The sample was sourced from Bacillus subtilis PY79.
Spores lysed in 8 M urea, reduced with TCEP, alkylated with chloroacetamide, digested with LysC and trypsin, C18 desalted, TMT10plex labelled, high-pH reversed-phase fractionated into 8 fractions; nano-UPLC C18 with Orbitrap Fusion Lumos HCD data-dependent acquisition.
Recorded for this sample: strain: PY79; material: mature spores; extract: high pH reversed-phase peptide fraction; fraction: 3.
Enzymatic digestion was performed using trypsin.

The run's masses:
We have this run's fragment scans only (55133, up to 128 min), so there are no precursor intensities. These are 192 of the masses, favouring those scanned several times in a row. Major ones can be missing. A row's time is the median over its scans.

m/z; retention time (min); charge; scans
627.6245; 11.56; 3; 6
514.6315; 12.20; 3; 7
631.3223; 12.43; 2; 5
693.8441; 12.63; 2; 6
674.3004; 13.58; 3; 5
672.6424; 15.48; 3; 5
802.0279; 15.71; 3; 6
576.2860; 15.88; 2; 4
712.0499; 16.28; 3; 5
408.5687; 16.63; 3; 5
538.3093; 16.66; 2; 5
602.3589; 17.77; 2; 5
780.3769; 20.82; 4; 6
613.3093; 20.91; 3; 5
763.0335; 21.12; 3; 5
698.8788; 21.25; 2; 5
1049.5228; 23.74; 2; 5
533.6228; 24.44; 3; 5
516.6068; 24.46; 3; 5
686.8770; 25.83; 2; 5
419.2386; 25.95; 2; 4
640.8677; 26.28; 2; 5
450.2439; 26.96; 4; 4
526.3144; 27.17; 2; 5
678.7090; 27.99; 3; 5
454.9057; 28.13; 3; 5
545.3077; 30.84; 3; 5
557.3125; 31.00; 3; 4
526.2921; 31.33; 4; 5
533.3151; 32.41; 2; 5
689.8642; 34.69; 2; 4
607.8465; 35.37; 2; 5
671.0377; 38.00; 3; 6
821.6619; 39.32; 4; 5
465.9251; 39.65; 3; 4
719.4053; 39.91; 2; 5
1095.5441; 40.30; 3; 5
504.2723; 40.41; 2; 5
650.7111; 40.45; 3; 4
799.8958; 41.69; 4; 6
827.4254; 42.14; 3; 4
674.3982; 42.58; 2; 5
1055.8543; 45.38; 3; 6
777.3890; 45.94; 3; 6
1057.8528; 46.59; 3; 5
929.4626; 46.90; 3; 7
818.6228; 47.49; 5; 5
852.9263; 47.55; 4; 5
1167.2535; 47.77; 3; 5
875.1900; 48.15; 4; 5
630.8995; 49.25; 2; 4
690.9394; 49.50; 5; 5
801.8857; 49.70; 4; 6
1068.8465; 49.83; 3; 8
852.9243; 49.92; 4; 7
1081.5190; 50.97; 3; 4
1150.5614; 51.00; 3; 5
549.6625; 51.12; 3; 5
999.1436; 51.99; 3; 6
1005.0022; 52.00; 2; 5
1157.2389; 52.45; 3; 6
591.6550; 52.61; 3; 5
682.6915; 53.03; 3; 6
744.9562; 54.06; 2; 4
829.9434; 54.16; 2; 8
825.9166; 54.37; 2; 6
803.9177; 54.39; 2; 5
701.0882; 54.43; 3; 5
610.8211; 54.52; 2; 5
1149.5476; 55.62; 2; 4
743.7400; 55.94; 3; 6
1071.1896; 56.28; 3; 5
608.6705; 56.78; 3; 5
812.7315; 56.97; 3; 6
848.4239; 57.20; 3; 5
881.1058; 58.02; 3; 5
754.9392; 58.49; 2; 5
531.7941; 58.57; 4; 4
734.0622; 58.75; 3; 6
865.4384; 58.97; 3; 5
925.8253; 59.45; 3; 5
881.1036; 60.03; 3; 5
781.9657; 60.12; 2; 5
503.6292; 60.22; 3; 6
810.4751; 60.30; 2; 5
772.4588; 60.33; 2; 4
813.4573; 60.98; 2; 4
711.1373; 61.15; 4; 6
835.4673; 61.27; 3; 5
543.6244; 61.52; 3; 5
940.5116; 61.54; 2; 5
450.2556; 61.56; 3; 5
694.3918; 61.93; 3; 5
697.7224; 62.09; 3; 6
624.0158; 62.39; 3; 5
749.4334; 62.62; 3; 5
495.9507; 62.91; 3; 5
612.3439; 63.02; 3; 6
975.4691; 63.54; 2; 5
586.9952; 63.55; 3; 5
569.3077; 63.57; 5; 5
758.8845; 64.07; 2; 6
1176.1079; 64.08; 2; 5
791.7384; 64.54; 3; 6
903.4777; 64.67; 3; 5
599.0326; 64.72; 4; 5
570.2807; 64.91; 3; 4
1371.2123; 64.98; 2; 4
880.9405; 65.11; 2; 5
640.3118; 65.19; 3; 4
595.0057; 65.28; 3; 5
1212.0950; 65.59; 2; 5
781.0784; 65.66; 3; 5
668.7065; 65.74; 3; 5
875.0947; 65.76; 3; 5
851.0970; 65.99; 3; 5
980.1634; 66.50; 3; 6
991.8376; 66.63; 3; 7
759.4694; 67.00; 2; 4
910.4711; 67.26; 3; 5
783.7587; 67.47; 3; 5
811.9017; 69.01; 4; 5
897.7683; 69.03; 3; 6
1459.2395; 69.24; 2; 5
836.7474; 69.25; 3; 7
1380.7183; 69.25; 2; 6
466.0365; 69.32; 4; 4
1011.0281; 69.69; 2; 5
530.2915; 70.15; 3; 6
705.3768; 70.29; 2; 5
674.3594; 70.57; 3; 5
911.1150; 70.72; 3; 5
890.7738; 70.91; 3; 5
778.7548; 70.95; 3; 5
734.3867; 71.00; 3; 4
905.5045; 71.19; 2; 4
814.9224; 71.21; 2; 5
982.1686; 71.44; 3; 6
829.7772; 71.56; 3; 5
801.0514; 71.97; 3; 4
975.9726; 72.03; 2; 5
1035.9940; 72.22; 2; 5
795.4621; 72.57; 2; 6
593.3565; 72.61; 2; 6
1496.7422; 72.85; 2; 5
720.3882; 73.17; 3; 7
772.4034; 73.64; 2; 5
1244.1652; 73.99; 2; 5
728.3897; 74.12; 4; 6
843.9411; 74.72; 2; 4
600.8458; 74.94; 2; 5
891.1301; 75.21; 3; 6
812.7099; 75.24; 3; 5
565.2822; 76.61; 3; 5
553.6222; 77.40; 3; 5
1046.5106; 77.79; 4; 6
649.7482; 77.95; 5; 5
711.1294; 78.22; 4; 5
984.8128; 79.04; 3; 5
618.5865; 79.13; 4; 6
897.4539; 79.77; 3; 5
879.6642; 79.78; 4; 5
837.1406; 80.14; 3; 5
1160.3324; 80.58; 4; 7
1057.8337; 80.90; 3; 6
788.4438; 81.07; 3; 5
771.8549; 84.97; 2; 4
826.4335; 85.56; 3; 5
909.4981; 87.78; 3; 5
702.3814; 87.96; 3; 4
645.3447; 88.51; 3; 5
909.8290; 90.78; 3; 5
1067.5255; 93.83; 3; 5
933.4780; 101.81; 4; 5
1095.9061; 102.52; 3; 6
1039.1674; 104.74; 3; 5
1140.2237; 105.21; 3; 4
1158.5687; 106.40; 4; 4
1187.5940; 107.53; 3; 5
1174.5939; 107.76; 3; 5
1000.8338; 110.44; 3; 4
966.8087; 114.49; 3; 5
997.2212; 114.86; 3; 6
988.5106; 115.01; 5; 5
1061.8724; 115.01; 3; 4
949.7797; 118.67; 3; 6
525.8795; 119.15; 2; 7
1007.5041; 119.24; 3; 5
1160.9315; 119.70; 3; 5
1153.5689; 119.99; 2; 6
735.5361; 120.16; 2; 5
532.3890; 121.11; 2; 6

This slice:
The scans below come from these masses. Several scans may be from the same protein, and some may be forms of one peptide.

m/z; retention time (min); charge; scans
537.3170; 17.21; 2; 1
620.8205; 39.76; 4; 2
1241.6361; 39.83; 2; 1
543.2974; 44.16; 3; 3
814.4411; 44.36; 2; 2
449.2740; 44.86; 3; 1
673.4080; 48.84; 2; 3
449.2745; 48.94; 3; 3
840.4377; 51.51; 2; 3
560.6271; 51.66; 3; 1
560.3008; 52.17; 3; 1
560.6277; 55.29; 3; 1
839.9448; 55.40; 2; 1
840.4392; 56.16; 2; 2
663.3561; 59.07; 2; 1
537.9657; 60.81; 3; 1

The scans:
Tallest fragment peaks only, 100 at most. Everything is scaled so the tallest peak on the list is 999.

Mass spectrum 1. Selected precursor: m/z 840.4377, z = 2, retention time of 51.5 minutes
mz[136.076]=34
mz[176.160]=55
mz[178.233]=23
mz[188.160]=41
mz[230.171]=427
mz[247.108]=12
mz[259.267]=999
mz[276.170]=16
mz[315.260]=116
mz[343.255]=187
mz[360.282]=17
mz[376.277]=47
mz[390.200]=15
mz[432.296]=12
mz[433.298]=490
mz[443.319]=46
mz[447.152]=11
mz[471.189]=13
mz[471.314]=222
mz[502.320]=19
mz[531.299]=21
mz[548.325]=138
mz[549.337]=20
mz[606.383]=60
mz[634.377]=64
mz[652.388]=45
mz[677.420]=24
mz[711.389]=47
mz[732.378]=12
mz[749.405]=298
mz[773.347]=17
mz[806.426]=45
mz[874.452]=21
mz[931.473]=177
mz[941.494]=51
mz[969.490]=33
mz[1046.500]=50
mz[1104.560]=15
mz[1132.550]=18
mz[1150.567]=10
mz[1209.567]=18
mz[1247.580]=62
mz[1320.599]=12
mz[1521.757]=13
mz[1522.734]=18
Peptide call: [TMT6plex]-LQYN[Deamidated]GYYN[Deamidated]GK[TMT6plex] (almost certain)
From: Spore cortex-lytic enzyme (sleB, P50739)
Fragment ions: 376.277 y1; 433.298 y2; 548.325 y3; 711.389 y4; 874.452 y5; 931.473 y6; 1046.500 y7; 1209.567 y8; 343.255 b1; 471.314 b2; 634.377 b3; 749.405 b4; 806.426 b5; 969.490 b6; 1132.550 b7; 1247.580 b8; 531.299 y3-NH3; 1320.599 y9-NH3; 732.378 b4-NH3; 315.260 a1; 443.319 a2; 606.383 a3; 941.494 a6; 1104.560 a7; 136.076 immonium Y; 230.171 cleaved tag

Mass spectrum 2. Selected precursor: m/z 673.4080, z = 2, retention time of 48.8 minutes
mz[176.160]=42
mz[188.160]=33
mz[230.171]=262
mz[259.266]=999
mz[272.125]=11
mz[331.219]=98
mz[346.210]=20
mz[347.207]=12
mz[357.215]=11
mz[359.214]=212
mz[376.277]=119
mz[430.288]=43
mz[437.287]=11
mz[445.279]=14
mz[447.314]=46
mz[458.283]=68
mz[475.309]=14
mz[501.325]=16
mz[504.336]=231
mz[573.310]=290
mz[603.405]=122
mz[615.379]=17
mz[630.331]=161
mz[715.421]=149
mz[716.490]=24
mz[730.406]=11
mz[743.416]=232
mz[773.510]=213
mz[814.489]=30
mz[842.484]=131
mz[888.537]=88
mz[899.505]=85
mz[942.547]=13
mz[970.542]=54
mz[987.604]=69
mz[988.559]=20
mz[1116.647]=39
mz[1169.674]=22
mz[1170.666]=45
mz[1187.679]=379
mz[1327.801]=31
Peptide call: [TMT6plex]-EVDGLVGAK[TMT6plex] (almost certain)
From: Spore cortex-lytic enzyme (sleB, P50739)
Fragment ions: 376.277 y1; 447.314 y2; 504.336 y3; 603.405 y4; 716.490 y5; 773.510 y6; 888.537 y7; 987.604 y8; 359.214 b1; 458.283 b2; 573.310 b3; 630.331 b4; 743.416 b5; 842.484 b6; 899.505 b7; 970.542 b8; 331.219 a1; 430.288 a2; 715.421 a5; 814.489 a6; 942.547 a8; 272.125 int VDG; 230.171 cleaved tag

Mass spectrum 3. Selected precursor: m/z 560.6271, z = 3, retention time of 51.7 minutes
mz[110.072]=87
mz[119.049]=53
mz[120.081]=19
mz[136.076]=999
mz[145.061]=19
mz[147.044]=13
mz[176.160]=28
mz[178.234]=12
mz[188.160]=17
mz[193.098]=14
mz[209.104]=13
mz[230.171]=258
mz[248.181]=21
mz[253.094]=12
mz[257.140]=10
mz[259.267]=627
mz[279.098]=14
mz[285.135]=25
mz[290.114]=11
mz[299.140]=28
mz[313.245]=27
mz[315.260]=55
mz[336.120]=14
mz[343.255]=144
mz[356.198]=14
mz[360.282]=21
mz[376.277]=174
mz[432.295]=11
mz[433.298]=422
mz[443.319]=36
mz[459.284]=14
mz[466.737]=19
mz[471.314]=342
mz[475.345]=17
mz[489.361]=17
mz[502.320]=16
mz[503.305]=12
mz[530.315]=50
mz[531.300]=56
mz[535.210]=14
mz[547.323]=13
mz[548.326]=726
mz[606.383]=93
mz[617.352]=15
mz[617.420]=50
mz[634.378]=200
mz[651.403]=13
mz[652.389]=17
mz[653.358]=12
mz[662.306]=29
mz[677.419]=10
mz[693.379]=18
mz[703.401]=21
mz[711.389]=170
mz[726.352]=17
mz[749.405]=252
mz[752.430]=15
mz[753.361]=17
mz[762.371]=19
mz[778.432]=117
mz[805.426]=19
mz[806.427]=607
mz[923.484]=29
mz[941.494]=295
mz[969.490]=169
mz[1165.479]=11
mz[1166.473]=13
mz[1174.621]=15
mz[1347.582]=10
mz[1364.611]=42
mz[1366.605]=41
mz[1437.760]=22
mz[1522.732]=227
The same neutral mass as scan 1, at another charge and at about the same time. The peaks in common include scan 1's b3, b4, b5, b6, y1, y2, y3 and y4.
Peptide call: [TMT6plex]-LQYN[Deamidated]GYYN[Deamidated]GK[TMT6plex] (almost certain)
From: Spore cortex-lytic enzyme (sleB, P50739)
Fragment ions: 376.277 y1; 433.298 y2; 548.326 y3; 711.389 y4; 356.198 y4²⁺; 343.255 b1; 471.314 b2; 634.378 b3; 749.405 b4; 806.427 b5; 969.490 b6; 530.315 y3-H2O; 531.300 y3-NH3; 693.379 y4-H2O; 617.352 b3-NH3; 315.260 a1; 443.319 a2; 606.383 a3; 778.432 a5; 941.494 a6; 279.098 int YN[Deamidated]; 336.120 int YN[Deamidated]G; 136.076 immonium Y; 230.171 cleaved tag

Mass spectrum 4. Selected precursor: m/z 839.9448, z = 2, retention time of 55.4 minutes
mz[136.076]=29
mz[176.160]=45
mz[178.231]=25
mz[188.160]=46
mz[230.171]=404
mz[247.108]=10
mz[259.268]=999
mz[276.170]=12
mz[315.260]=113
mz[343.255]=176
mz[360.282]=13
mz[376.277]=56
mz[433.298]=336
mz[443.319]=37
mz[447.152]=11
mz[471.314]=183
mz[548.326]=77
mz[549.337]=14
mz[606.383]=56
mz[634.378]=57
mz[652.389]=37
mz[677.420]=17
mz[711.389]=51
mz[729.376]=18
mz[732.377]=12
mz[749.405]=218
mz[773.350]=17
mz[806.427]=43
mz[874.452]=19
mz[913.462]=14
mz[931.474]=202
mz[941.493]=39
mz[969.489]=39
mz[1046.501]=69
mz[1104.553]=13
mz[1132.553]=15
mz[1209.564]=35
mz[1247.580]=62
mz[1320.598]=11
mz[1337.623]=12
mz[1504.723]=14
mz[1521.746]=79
Compared with scan 3, this peptide measures about 0.98 Da lighter. Shared peaks include that scan's b1, b2, b3, y1, y2, y3 and y4.
Peptide call: [TMT6plex]-LQYNGYYN[Deamidated]GK[TMT6plex] (about even); [TMT6plex]-LQYN[Deamidated]GYYNGK[TMT6plex] (about even)
The doubt is over which residue is modified.
From: Spore cortex-lytic enzyme (sleB, P50739)
Fragment ions for the first candidate: 376.277 y1; 433.298 y2; 548.326 y3; 711.389 y4; 874.452 y5; 931.474 y6; 343.255 b1; 471.314 b2; 634.378 b3; 315.260 a1; 443.319 a2; 606.383 a3; 136.076 immonium Y; 230.171 cleaved tag

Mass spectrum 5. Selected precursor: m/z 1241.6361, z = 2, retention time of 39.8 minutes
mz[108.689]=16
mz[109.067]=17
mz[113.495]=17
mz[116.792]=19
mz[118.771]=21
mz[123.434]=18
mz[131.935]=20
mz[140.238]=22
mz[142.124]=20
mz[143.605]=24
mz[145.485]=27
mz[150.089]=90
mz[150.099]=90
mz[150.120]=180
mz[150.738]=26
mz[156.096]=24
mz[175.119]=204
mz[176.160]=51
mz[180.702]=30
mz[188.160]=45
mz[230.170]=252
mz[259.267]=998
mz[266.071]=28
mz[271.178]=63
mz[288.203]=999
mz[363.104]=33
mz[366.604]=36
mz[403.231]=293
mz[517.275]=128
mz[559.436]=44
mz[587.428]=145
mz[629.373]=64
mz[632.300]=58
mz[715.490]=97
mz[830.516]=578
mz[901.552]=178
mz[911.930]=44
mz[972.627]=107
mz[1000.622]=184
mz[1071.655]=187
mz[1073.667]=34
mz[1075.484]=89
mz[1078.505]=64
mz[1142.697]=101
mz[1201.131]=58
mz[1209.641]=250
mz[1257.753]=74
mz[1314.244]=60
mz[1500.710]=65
Peptide call: [TMT6plex]-K[TMT6plex]QDAVAANM[Oxidation]PGGFSN[Deamidated]NDIR at M+2 (more likely than not); [TMT6plex]-K[TMT6plex]QDAVAANM[Oxidation]PGGFSNN[Deamidated]DIR at M+2 (less likely)
From: Spore cortex-lytic enzyme (sleB, P50739)
Fragment ions for the first candidate: 175.119 y1; 288.203 y2; 403.231 y3; 517.275 y4; 632.300 y5; 587.428 b1; 715.490 b2; 830.516 b3; 901.552 b4; 1000.622 b5; 1071.655 b6; 1142.697 b7; 271.178 y2-NH3; 559.436 a1; 972.627 a5; 230.170 cleaved tag

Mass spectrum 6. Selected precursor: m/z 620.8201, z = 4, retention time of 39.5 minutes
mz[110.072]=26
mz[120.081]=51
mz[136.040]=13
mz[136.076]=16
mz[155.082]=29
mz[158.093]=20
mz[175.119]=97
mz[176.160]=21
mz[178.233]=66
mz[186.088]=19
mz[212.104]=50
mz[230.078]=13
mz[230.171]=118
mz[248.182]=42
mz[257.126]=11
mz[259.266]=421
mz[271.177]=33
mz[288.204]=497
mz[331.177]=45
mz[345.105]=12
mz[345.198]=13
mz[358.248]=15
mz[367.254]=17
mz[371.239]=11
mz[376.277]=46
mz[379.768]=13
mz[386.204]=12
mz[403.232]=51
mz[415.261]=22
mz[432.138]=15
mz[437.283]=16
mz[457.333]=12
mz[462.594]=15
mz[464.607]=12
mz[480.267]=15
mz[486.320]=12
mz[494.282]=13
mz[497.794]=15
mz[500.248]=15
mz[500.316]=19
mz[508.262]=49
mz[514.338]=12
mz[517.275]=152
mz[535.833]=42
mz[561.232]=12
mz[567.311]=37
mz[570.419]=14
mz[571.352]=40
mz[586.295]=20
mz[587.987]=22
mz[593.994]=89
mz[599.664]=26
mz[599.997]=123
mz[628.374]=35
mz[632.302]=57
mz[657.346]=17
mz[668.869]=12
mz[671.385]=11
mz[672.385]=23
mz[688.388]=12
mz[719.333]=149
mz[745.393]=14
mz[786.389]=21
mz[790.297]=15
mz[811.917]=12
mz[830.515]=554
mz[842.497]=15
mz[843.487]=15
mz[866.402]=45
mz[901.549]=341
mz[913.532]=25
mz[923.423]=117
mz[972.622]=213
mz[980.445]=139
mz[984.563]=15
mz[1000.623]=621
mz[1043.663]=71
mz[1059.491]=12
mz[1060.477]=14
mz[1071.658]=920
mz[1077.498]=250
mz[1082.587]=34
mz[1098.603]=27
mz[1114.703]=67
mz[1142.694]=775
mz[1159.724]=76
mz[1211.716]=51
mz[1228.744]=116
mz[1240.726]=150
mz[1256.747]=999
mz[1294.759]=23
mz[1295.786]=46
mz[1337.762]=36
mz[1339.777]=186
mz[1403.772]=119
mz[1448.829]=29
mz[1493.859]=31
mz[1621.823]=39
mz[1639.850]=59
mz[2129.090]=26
Peptide call: [TMT6plex]-K[TMT6plex]QDAVAANM[Oxidation]PGGFSN[Deamidated]NDIR (almost certain)
From: Spore cortex-lytic enzyme (sleB, P50739)
Fragment ions: 175.119 y1; 288.204 y2; 403.232 y3; 517.275 y4; 632.302 y5; 719.333 y6; 866.402 y7; 923.423 y8; 980.445 y9; 1077.498 y10; 358.248 b2²⁺; 830.515 b3; 901.549 b4; 1000.623 b5; 1071.658 b6; 1142.694 b7; 1256.747 b8; 1403.772 b9; 158.093 y1-NH3; 271.177 y2-NH3; 386.204 y3-NH3; 500.248 y4-NH3; 1059.491 y10-H2O; 1060.477 y10-NH3; 1339.777 b9-CH4SO; 1493.859 b11-CH4SO; 972.622 a5; 1043.663 a6; 1114.703 a7; 1228.744 a8; 155.082 int PG; 186.088 int AN; 212.104 int PGG; 230.078 int N[Deamidated]N; 257.126 int AAN; 345.105 int N[Deamidated]ND; 432.138 int SN[Deamidated]ND; 561.232 int PGGFSN[Deamidated]; 120.081 immonium F; 230.171 cleaved tag

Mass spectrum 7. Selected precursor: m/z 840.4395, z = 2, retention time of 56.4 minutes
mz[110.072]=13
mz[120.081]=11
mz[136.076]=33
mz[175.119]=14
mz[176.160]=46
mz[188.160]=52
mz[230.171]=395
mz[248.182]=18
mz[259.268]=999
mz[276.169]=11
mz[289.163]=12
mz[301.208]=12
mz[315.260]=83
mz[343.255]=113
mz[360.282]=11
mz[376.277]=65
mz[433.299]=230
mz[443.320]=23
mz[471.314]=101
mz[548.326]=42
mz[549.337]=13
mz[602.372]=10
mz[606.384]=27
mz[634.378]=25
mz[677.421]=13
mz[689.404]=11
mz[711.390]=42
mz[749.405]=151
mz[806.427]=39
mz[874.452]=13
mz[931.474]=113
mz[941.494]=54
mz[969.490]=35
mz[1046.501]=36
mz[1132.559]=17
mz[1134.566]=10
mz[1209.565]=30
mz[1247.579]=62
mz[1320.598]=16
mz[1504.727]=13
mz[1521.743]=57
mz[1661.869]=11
The same precursor as scan 1, but 5 min later. Shared peaks include scan 1's y1, y2, y3, y4, y5, y6, y7 and y8.
Peptide call: [TMT6plex]-LQYN[Deamidated]GYYN[Deamidated]GK[TMT6plex] (almost certain)
From: Spore cortex-lytic enzyme (sleB, P50739)
Fragment ions: 376.277 y1; 433.299 y2; 548.326 y3; 711.390 y4; 874.452 y5; 931.474 y6; 1046.501 y7; 1209.565 y8; 343.255 b1; 471.314 b2; 634.378 b3; 749.405 b4; 806.427 b5; 969.490 b6; 1132.559 b7; 1247.579 b8; 1320.598 y9-NH3; 315.260 a1; 443.320 a2; 606.384 a3; 941.494 a6; 136.076 immonium Y; 230.171 cleaved tag

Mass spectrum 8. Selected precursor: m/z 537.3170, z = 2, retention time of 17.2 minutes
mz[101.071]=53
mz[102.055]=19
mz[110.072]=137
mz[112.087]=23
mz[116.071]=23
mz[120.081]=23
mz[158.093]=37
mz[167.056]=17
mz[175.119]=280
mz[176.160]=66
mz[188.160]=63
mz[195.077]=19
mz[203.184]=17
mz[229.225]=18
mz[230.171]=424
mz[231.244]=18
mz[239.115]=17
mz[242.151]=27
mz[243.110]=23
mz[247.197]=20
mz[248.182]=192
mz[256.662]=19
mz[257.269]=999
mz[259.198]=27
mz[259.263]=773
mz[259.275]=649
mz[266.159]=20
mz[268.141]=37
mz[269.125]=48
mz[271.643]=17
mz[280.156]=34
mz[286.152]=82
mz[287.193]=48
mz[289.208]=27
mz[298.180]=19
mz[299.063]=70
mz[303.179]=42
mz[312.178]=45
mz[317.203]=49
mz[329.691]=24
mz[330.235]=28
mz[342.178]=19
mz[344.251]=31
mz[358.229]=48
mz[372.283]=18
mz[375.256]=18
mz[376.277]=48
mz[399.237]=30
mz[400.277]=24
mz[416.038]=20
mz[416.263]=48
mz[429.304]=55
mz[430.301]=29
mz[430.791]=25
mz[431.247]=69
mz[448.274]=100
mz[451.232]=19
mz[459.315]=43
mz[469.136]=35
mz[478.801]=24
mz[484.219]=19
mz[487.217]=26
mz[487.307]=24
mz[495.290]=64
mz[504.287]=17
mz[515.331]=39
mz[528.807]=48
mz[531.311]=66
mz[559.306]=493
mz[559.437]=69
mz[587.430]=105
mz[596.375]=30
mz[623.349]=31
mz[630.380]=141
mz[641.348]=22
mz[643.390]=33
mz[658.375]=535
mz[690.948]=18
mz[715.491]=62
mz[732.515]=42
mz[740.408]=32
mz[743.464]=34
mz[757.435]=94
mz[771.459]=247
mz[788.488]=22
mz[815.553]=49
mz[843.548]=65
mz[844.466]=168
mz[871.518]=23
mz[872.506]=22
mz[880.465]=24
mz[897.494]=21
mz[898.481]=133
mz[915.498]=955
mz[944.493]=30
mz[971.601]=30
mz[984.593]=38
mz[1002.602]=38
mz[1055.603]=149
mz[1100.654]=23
Peptide call: [TMT6plex]-SNQVIQR (almost certain)
From: Spore cortex-lytic enzyme (sleB, P50739)
Fragment ions: 175.119 y1; 303.179 y2; 416.263 y3; 515.331 y4; 643.390 y5; 757.435 y6; 317.203 b1; 431.247 b2; 559.306 b3; 658.375 b4; 771.459 b5; 158.093 y1-NH3; 286.152 y2-NH3; 399.237 y3-NH3; 740.408 y6-NH3; 641.348 b4-NH3; 289.208 a1; 531.311 a3; 630.380 a4; 743.464 a5; 528.807 precursor-NH3²⁺; 342.178 int NQV; 101.071 immonium Q; 112.087 immonium R-NH3; 230.171 cleaved tag

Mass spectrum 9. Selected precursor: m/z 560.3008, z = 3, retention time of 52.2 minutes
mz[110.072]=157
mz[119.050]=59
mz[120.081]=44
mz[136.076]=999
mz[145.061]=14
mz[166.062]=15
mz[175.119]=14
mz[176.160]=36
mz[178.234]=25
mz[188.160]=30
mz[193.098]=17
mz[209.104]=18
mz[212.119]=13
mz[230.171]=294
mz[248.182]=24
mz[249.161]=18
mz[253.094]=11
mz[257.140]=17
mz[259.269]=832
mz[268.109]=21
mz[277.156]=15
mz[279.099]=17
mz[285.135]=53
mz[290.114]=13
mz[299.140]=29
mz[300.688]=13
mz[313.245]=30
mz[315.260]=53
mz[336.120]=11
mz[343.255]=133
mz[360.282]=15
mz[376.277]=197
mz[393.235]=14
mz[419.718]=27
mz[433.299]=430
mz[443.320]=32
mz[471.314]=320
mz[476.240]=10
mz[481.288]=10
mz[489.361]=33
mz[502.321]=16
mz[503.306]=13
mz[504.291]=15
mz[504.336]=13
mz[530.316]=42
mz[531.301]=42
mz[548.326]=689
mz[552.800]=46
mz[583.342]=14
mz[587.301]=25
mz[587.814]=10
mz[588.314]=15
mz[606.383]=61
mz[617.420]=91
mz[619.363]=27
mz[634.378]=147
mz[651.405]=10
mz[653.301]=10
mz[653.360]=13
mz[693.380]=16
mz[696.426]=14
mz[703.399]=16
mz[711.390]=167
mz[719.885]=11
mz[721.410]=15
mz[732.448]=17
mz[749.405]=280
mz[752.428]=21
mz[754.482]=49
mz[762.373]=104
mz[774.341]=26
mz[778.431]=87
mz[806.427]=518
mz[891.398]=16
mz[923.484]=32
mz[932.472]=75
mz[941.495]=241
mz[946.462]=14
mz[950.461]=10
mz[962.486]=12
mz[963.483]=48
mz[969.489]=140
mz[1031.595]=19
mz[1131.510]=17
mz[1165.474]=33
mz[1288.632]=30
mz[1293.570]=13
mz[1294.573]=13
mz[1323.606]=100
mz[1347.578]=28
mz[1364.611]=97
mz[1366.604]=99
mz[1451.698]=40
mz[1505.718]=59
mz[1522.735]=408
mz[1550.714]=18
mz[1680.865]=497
Compared with scan 3, the neutral mass is about 0.98 Da lighter. The peaks in common include scan 3's b1, b2, b3, b4, b5, b6, y1 and y2.
Peptide call: [TMT6plex]-LQYN[Deamidated]GYYNGK[TMT6plex] (highly likely); [TMT6plex]-LQYNGYYN[Deamidated]GK[TMT6plex] (less likely)
The doubt is over which residue is modified.
From: Spore cortex-lytic enzyme (sleB, P50739)
Fragment ions for the first candidate: 376.277 y1; 433.299 y2; 343.255 b1; 471.314 b2; 634.378 b3; 749.405 b4; 806.427 b5; 969.489 b6; 530.316 y3-NH3; 693.380 y4-NH3; 315.260 a1; 443.320 a2; 606.383 a3; 721.410 a4; 778.431 a5; 941.495 a6; 336.120 int YN[Deamidated]G; 136.076 immonium Y; 230.171 cleaved tag

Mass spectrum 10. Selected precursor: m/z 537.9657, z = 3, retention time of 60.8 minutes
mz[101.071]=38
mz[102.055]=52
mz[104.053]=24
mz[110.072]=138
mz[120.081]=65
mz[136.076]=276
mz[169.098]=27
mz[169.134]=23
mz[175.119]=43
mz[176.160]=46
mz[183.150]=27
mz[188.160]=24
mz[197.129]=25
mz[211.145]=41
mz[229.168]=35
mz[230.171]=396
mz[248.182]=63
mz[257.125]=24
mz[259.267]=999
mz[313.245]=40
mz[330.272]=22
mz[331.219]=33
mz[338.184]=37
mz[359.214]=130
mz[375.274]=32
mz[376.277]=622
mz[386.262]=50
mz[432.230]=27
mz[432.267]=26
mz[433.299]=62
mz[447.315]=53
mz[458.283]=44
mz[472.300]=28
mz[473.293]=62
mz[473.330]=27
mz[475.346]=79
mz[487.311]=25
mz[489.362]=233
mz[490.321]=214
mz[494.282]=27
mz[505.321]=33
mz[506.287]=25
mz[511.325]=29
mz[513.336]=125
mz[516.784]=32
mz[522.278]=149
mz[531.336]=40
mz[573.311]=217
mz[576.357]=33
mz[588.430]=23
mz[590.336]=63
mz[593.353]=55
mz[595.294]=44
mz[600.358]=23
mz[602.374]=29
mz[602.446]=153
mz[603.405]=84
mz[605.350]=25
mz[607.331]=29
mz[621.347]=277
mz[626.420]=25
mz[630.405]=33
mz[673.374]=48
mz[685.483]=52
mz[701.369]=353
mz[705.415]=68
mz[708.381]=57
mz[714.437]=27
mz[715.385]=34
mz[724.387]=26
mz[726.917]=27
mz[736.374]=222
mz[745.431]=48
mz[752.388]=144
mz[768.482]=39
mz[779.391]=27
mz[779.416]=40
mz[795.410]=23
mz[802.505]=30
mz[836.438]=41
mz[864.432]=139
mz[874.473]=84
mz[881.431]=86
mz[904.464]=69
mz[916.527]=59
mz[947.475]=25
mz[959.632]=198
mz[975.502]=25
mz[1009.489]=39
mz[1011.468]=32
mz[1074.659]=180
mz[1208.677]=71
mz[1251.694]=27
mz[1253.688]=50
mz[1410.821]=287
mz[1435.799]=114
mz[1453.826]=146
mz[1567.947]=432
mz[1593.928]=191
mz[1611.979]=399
Peptide call: [TMT6plex]-EYVMEQLNK[TMT6plex] (almost certain)
From: Spore cortex-lytic enzyme (sleB, P50739)
Fragment ions: 376.277 y1; 490.321 y2; 603.405 y3; 1253.688 y8; 359.214 b1; 522.278 b2; 621.347 b3; 752.388 b4; 881.431 b5; 1009.489 b6; 473.293 y2-NH3; 714.437 y4-NH3; 331.219 a1; 494.282 a2; 593.353 a3; 101.071 immonium Q; 102.055 immonium E; 104.053 immonium M; 136.076 immonium Y; 230.171 cleaved tag
Further peaks fit a co-eluting peptide: [TMT6plex]-EVDQYM[Oxidation]LIK[TMT6plex]/3 at m/z 538.30, with 458.283 b2; 489.362 y2; 573.311 b3; 602.446 y3; 701.369 b4; 864.432 b5; 1011.468 b6

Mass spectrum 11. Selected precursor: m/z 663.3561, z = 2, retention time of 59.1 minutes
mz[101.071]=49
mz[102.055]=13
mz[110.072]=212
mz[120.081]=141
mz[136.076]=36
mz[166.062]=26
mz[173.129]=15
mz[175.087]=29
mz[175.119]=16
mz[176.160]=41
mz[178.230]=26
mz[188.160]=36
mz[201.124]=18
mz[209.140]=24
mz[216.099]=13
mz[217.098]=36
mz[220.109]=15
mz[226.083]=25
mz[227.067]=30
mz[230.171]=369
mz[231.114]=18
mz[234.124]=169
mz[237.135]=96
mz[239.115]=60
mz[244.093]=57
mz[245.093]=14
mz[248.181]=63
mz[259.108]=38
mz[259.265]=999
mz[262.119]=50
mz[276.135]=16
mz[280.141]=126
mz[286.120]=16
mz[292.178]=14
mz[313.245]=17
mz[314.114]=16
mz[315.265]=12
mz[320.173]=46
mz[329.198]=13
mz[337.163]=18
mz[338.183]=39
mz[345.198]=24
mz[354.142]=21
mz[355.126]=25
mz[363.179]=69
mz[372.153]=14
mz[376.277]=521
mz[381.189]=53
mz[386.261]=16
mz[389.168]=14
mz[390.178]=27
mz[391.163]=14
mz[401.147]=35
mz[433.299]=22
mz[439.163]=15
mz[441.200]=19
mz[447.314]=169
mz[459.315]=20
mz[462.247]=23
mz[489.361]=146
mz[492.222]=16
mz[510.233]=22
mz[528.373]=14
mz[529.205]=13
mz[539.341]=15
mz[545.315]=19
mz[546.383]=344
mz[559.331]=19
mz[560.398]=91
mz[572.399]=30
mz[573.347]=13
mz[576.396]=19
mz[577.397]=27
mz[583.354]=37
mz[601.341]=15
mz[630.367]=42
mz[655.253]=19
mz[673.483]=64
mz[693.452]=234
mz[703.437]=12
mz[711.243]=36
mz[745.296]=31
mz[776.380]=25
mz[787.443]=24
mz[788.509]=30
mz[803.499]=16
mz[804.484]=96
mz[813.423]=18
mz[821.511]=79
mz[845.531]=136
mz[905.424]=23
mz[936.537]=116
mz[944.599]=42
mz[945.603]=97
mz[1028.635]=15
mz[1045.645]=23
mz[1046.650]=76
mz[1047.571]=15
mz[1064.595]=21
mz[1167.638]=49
Peptide call: NFQDQFGLK[TMT6plex] (almost certain)
From: Spore cortex-lytic enzyme (sleB, P50739)
Fragment ions: 376.277 y1; 489.361 y2; 546.383 y3; 693.452 y4; 821.511 y5; 936.537 y6; 1064.595 y7; 262.119 b2; 390.178 b3; 528.373 y3-H2O; 804.484 y5-NH3; 1047.571 y7-NH3; 245.093 b2-NH3; 234.124 a2; 372.153 int QDQ; 391.163 int FQD; 101.071 immonium Q; 120.081 immonium F; 230.171 cleaved tag

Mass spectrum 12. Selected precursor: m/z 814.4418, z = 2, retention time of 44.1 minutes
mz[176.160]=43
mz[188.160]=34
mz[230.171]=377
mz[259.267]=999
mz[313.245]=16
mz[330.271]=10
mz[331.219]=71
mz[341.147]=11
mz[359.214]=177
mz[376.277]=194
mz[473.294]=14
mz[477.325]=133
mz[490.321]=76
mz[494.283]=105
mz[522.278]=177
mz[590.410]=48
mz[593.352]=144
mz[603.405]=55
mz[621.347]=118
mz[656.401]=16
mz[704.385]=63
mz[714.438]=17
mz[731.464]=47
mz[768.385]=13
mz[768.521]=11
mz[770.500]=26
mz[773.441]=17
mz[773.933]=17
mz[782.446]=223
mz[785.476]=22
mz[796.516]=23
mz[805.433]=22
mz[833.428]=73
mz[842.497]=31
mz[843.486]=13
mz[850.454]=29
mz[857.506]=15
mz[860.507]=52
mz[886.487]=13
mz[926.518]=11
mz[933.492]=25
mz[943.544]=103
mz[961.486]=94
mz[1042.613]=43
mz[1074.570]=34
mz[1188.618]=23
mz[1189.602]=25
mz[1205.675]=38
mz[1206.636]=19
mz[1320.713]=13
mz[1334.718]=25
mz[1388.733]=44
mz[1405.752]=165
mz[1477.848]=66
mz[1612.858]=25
Relative to scan 10, this peptide measures about 15.99 Da heavier. Shared peaks include that scan's b1, b2, b3, y1, y2 and y3. Moved by the same mass: that scan's b4 to 768.385.
Peptide call: [TMT6plex]-EYVM[Oxidation]EQLNK[TMT6plex] (almost certain)
From: Spore cortex-lytic enzyme (sleB, P50739)
Fragment ions: 376.277 y1; 490.321 y2; 603.405 y3; 731.464 y4; 860.507 y5; 359.214 b1; 522.278 b2; 621.347 b3; 768.385 b4; 473.294 y2-NH3; 714.438 y4-NH3; 842.497 y5-H2O; 843.486 y5-NH3; 943.544 y6-CH4SO; 1042.613 y7-CH4SO; 1205.675 y8-CH4SO; 704.385 b4-CH4SO; 833.428 b5-CH4SO; 961.486 b6-CH4SO; 1074.570 b7-CH4SO; 1188.618 b8-CH4SO; 331.219 a1; 494.283 a2; 593.352 a3; 782.446 precursor-CH4SO²⁺; 805.433 precursor-H2O²⁺; 230.171 cleaved tag

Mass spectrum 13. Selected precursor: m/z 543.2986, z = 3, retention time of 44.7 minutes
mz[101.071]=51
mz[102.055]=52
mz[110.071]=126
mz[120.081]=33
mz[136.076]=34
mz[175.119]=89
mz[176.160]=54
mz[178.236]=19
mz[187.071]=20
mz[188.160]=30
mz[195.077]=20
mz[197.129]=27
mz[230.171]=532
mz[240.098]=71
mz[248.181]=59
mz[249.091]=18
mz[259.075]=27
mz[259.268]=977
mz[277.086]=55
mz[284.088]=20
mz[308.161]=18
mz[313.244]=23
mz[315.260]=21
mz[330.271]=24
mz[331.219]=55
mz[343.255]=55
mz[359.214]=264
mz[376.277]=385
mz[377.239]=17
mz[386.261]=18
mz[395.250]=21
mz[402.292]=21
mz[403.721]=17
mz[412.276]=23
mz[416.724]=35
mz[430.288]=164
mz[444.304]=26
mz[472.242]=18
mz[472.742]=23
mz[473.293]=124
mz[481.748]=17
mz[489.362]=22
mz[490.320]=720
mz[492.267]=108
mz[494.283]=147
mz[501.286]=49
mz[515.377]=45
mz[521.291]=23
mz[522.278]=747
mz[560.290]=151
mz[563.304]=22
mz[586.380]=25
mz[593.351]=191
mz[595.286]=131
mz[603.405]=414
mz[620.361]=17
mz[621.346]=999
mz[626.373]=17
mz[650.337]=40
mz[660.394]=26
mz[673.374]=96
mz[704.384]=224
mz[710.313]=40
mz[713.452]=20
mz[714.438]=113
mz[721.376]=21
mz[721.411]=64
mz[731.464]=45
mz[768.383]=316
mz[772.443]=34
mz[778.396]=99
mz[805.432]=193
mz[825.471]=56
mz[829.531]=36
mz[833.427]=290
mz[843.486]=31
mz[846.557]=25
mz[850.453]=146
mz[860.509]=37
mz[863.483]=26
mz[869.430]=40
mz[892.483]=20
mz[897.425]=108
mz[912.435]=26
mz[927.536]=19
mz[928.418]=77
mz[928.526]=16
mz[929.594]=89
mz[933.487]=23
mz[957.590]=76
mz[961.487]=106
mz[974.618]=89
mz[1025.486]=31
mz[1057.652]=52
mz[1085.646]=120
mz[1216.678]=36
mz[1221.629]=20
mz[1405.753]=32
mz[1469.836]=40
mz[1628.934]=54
The same neutral mass as scan 12, at another charge. Recurring here: scan 12's b2, b3, b4, y1, y2, y3, y4 and y5.
Peptide call: [TMT6plex]-EYVM[Oxidation]EQLNK[TMT6plex] (almost certain)
From: Spore cortex-lytic enzyme (sleB, P50739)
Fragment ions: 376.277 y1; 490.320 y2; 603.405 y3; 731.464 y4; 860.509 y5; 359.214 b1; 522.278 b2; 621.346 b3; 768.383 b4; 897.425 b5; 1025.486 b6; 473.293 y2-NH3; 586.380 y3-NH3; 713.452 y4-H2O; 714.438 y4-NH3; 843.486 y5-NH3; 704.384 b4-CH4SO; 833.427 b5-CH4SO; 961.487 b6-CH4SO; 331.219 a1; 494.283 a2; 593.351 a3; 869.430 a5; 249.091 int M[Oxidation]E-CO; 259.075 int M[Oxidation]E-H2O; 277.086 int M[Oxidation]E; 101.071 immonium Q; 102.055 immonium E; 136.076 immonium Y; 230.171 cleaved tag

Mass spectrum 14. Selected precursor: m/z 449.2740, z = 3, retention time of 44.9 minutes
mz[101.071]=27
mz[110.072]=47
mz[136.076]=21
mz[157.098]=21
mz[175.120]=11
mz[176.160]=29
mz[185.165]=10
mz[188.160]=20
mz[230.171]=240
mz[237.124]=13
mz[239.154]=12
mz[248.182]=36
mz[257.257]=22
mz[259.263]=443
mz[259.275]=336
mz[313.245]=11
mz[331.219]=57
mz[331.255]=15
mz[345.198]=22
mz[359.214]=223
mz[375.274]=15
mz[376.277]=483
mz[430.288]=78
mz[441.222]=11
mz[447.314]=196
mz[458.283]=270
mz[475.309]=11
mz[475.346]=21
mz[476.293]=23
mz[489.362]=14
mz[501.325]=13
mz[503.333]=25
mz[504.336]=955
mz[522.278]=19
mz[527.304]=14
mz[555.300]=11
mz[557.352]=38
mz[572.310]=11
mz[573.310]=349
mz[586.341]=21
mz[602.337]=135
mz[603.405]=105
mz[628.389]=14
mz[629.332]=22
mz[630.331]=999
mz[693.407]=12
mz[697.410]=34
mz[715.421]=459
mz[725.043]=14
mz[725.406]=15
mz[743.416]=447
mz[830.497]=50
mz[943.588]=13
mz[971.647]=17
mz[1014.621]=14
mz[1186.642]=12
Same neutral mass as scan 2, at another charge, but 4 min earlier. Recurring here: that scan's b2, b3, b4, b5, y1, y2, y3 and y4.
Peptide call: [TMT6plex]-EVDGLVGAK[TMT6plex] (almost certain)
From: Spore cortex-lytic enzyme (sleB, P50739)
Fragment ions: 376.277 y1; 447.314 y2; 504.336 y3; 603.405 y4; 359.214 b1; 458.283 b2; 573.310 b3; 630.331 b4; 743.416 b5; 555.300 b3-H2O; 725.406 b5-H2O; 331.219 a1; 430.288 a2; 602.337 a4; 715.421 a5; 157.098 int VG; 230.171 cleaved tag

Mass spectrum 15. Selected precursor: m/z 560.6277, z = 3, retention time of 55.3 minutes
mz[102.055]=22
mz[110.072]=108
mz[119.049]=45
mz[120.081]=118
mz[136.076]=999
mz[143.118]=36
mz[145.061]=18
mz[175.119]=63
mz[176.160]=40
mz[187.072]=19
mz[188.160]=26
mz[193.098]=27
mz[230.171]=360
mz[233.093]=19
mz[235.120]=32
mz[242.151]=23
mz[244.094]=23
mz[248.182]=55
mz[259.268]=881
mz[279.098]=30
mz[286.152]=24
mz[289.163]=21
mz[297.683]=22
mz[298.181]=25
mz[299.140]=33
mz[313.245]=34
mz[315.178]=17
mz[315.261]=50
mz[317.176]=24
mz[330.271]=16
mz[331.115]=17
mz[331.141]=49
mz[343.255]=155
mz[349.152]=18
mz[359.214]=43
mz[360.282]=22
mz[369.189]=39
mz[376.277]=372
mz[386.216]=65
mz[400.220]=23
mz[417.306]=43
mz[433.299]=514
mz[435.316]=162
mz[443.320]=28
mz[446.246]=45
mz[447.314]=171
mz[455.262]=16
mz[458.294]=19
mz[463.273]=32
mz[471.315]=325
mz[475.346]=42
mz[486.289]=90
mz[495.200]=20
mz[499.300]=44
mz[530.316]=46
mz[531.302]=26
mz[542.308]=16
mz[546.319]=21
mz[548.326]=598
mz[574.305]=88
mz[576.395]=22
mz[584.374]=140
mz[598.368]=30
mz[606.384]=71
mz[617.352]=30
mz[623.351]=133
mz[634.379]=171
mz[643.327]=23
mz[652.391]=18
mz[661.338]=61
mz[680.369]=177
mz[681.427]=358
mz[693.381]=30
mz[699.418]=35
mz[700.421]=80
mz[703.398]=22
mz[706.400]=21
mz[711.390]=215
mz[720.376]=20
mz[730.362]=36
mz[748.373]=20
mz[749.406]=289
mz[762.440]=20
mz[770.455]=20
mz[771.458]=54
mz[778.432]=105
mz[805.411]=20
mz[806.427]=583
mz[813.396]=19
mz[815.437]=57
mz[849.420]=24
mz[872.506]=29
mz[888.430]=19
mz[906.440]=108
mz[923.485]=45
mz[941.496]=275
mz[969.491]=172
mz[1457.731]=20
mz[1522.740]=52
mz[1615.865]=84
The same neutral mass as scan 1, in a different charge state, but 4 min later. Recurring here: that scan's b3, b4, b5, b6, y1, y2, y3 and y4.
Peptide call: [TMT6plex]-LQYN[Deamidated]GYYN[Deamidated]GK[TMT6plex] (almost certain)
From: Spore cortex-lytic enzyme (sleB, P50739)
Fragment ions: 376.277 y1; 433.299 y2; 548.326 y3; 711.390 y4; 343.255 b1; 471.315 b2; 634.379 b3; 749.406 b4; 806.427 b5; 969.491 b6; 530.316 y3-H2O; 531.302 y3-NH3; 693.381 y4-H2O; 617.352 b3-NH3; 315.261 a1; 443.320 a2; 606.384 a3; 778.432 a5; 941.496 a6; 279.098 int YN[Deamidated]; 136.076 immonium Y; 230.171 cleaved tag

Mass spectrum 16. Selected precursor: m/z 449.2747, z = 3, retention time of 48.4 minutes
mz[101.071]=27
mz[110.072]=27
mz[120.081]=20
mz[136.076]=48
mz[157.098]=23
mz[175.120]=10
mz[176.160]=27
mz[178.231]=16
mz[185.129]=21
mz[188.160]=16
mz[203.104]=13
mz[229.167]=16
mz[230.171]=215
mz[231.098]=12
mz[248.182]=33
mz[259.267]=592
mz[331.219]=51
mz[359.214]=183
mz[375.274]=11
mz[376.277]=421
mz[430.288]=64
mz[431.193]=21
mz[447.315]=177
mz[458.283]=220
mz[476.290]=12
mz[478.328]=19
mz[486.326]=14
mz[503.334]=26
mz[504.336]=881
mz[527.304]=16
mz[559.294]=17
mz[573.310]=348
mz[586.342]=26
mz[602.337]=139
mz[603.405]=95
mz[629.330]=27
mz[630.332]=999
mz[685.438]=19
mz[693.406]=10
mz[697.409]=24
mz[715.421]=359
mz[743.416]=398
The same neutral mass as scan 2, at another charge and at about the same time. The peaks in common include scan 2's b2, b3, b4, b5, y1, y2, y3 and y4.
Peptide call: [TMT6plex]-EVDGLVGAK[TMT6plex] (almost certain)
From: Spore cortex-lytic enzyme (sleB, P50739)
Fragment ions: 376.277 y1; 447.315 y2; 504.336 y3; 603.405 y4; 359.214 b1; 458.283 b2; 573.310 b3; 630.332 b4; 743.416 b5; 486.326 y3-H2O; 331.219 a1; 430.288 a2; 602.337 a4; 715.421 a5; 157.098 int VG; 230.171 cleaved tag

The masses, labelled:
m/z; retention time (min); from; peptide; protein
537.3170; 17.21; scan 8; [TMT6plex]-SNQVIQR; sleB
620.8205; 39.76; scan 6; [TMT6plex]-K[TMT6plex]QDAVAANM[Oxidation]PGGFSN[Deamidated]NDIR; sleB
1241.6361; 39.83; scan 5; [TMT6plex]-K[TMT6plex]QDAVAANM[Oxidation]PGGFSN[Deamidated]NDIR at M+2 (uncertain); sleB
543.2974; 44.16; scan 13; [TMT6plex]-EYVM[Oxidation]EQLNK[TMT6plex]; sleB
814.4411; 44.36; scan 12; [TMT6plex]-EYVM[Oxidation]EQLNK[TMT6plex]; sleB
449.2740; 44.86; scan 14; [TMT6plex]-EVDGLVGAK[TMT6plex]; sleB
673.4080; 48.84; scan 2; [TMT6plex]-EVDGLVGAK[TMT6plex]; sleB
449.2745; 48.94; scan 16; [TMT6plex]-EVDGLVGAK[TMT6plex]; sleB
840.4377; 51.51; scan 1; [TMT6plex]-LQYN[Deamidated]GYYN[Deamidated]GK[TMT6plex]; sleB
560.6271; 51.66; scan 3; [TMT6plex]-LQYN[Deamidated]GYYN[Deamidated]GK[TMT6plex]; sleB
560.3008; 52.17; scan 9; [TMT6plex]-LQYN[Deamidated]GYYNGK[TMT6plex] (site uncertain); sleB
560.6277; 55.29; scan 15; [TMT6plex]-LQYN[Deamidated]GYYN[Deamidated]GK[TMT6plex]; sleB
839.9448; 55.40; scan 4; [TMT6plex]-LQYNGYYN[Deamidated]GK[TMT6plex] (site uncertain); sleB
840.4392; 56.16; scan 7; [TMT6plex]-LQYN[Deamidated]GYYN[Deamidated]GK[TMT6plex]; sleB
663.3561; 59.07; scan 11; NFQDQFGLK[TMT6plex]; sleB
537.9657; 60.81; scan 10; [TMT6plex]-EYVMEQLNK[TMT6plex]; sleB

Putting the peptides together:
- Scans 1, 2, 3, 4, 5, 6, 7, 8, 9, 10, 11, 12, 13, 14, 15 and 16: 6 peptides of Spore cortex-lytic enzyme (sleB, P50739). These scans cover residues 31-37, 51-60, 75-92, 106-114 and 176-194 of its 305 residues.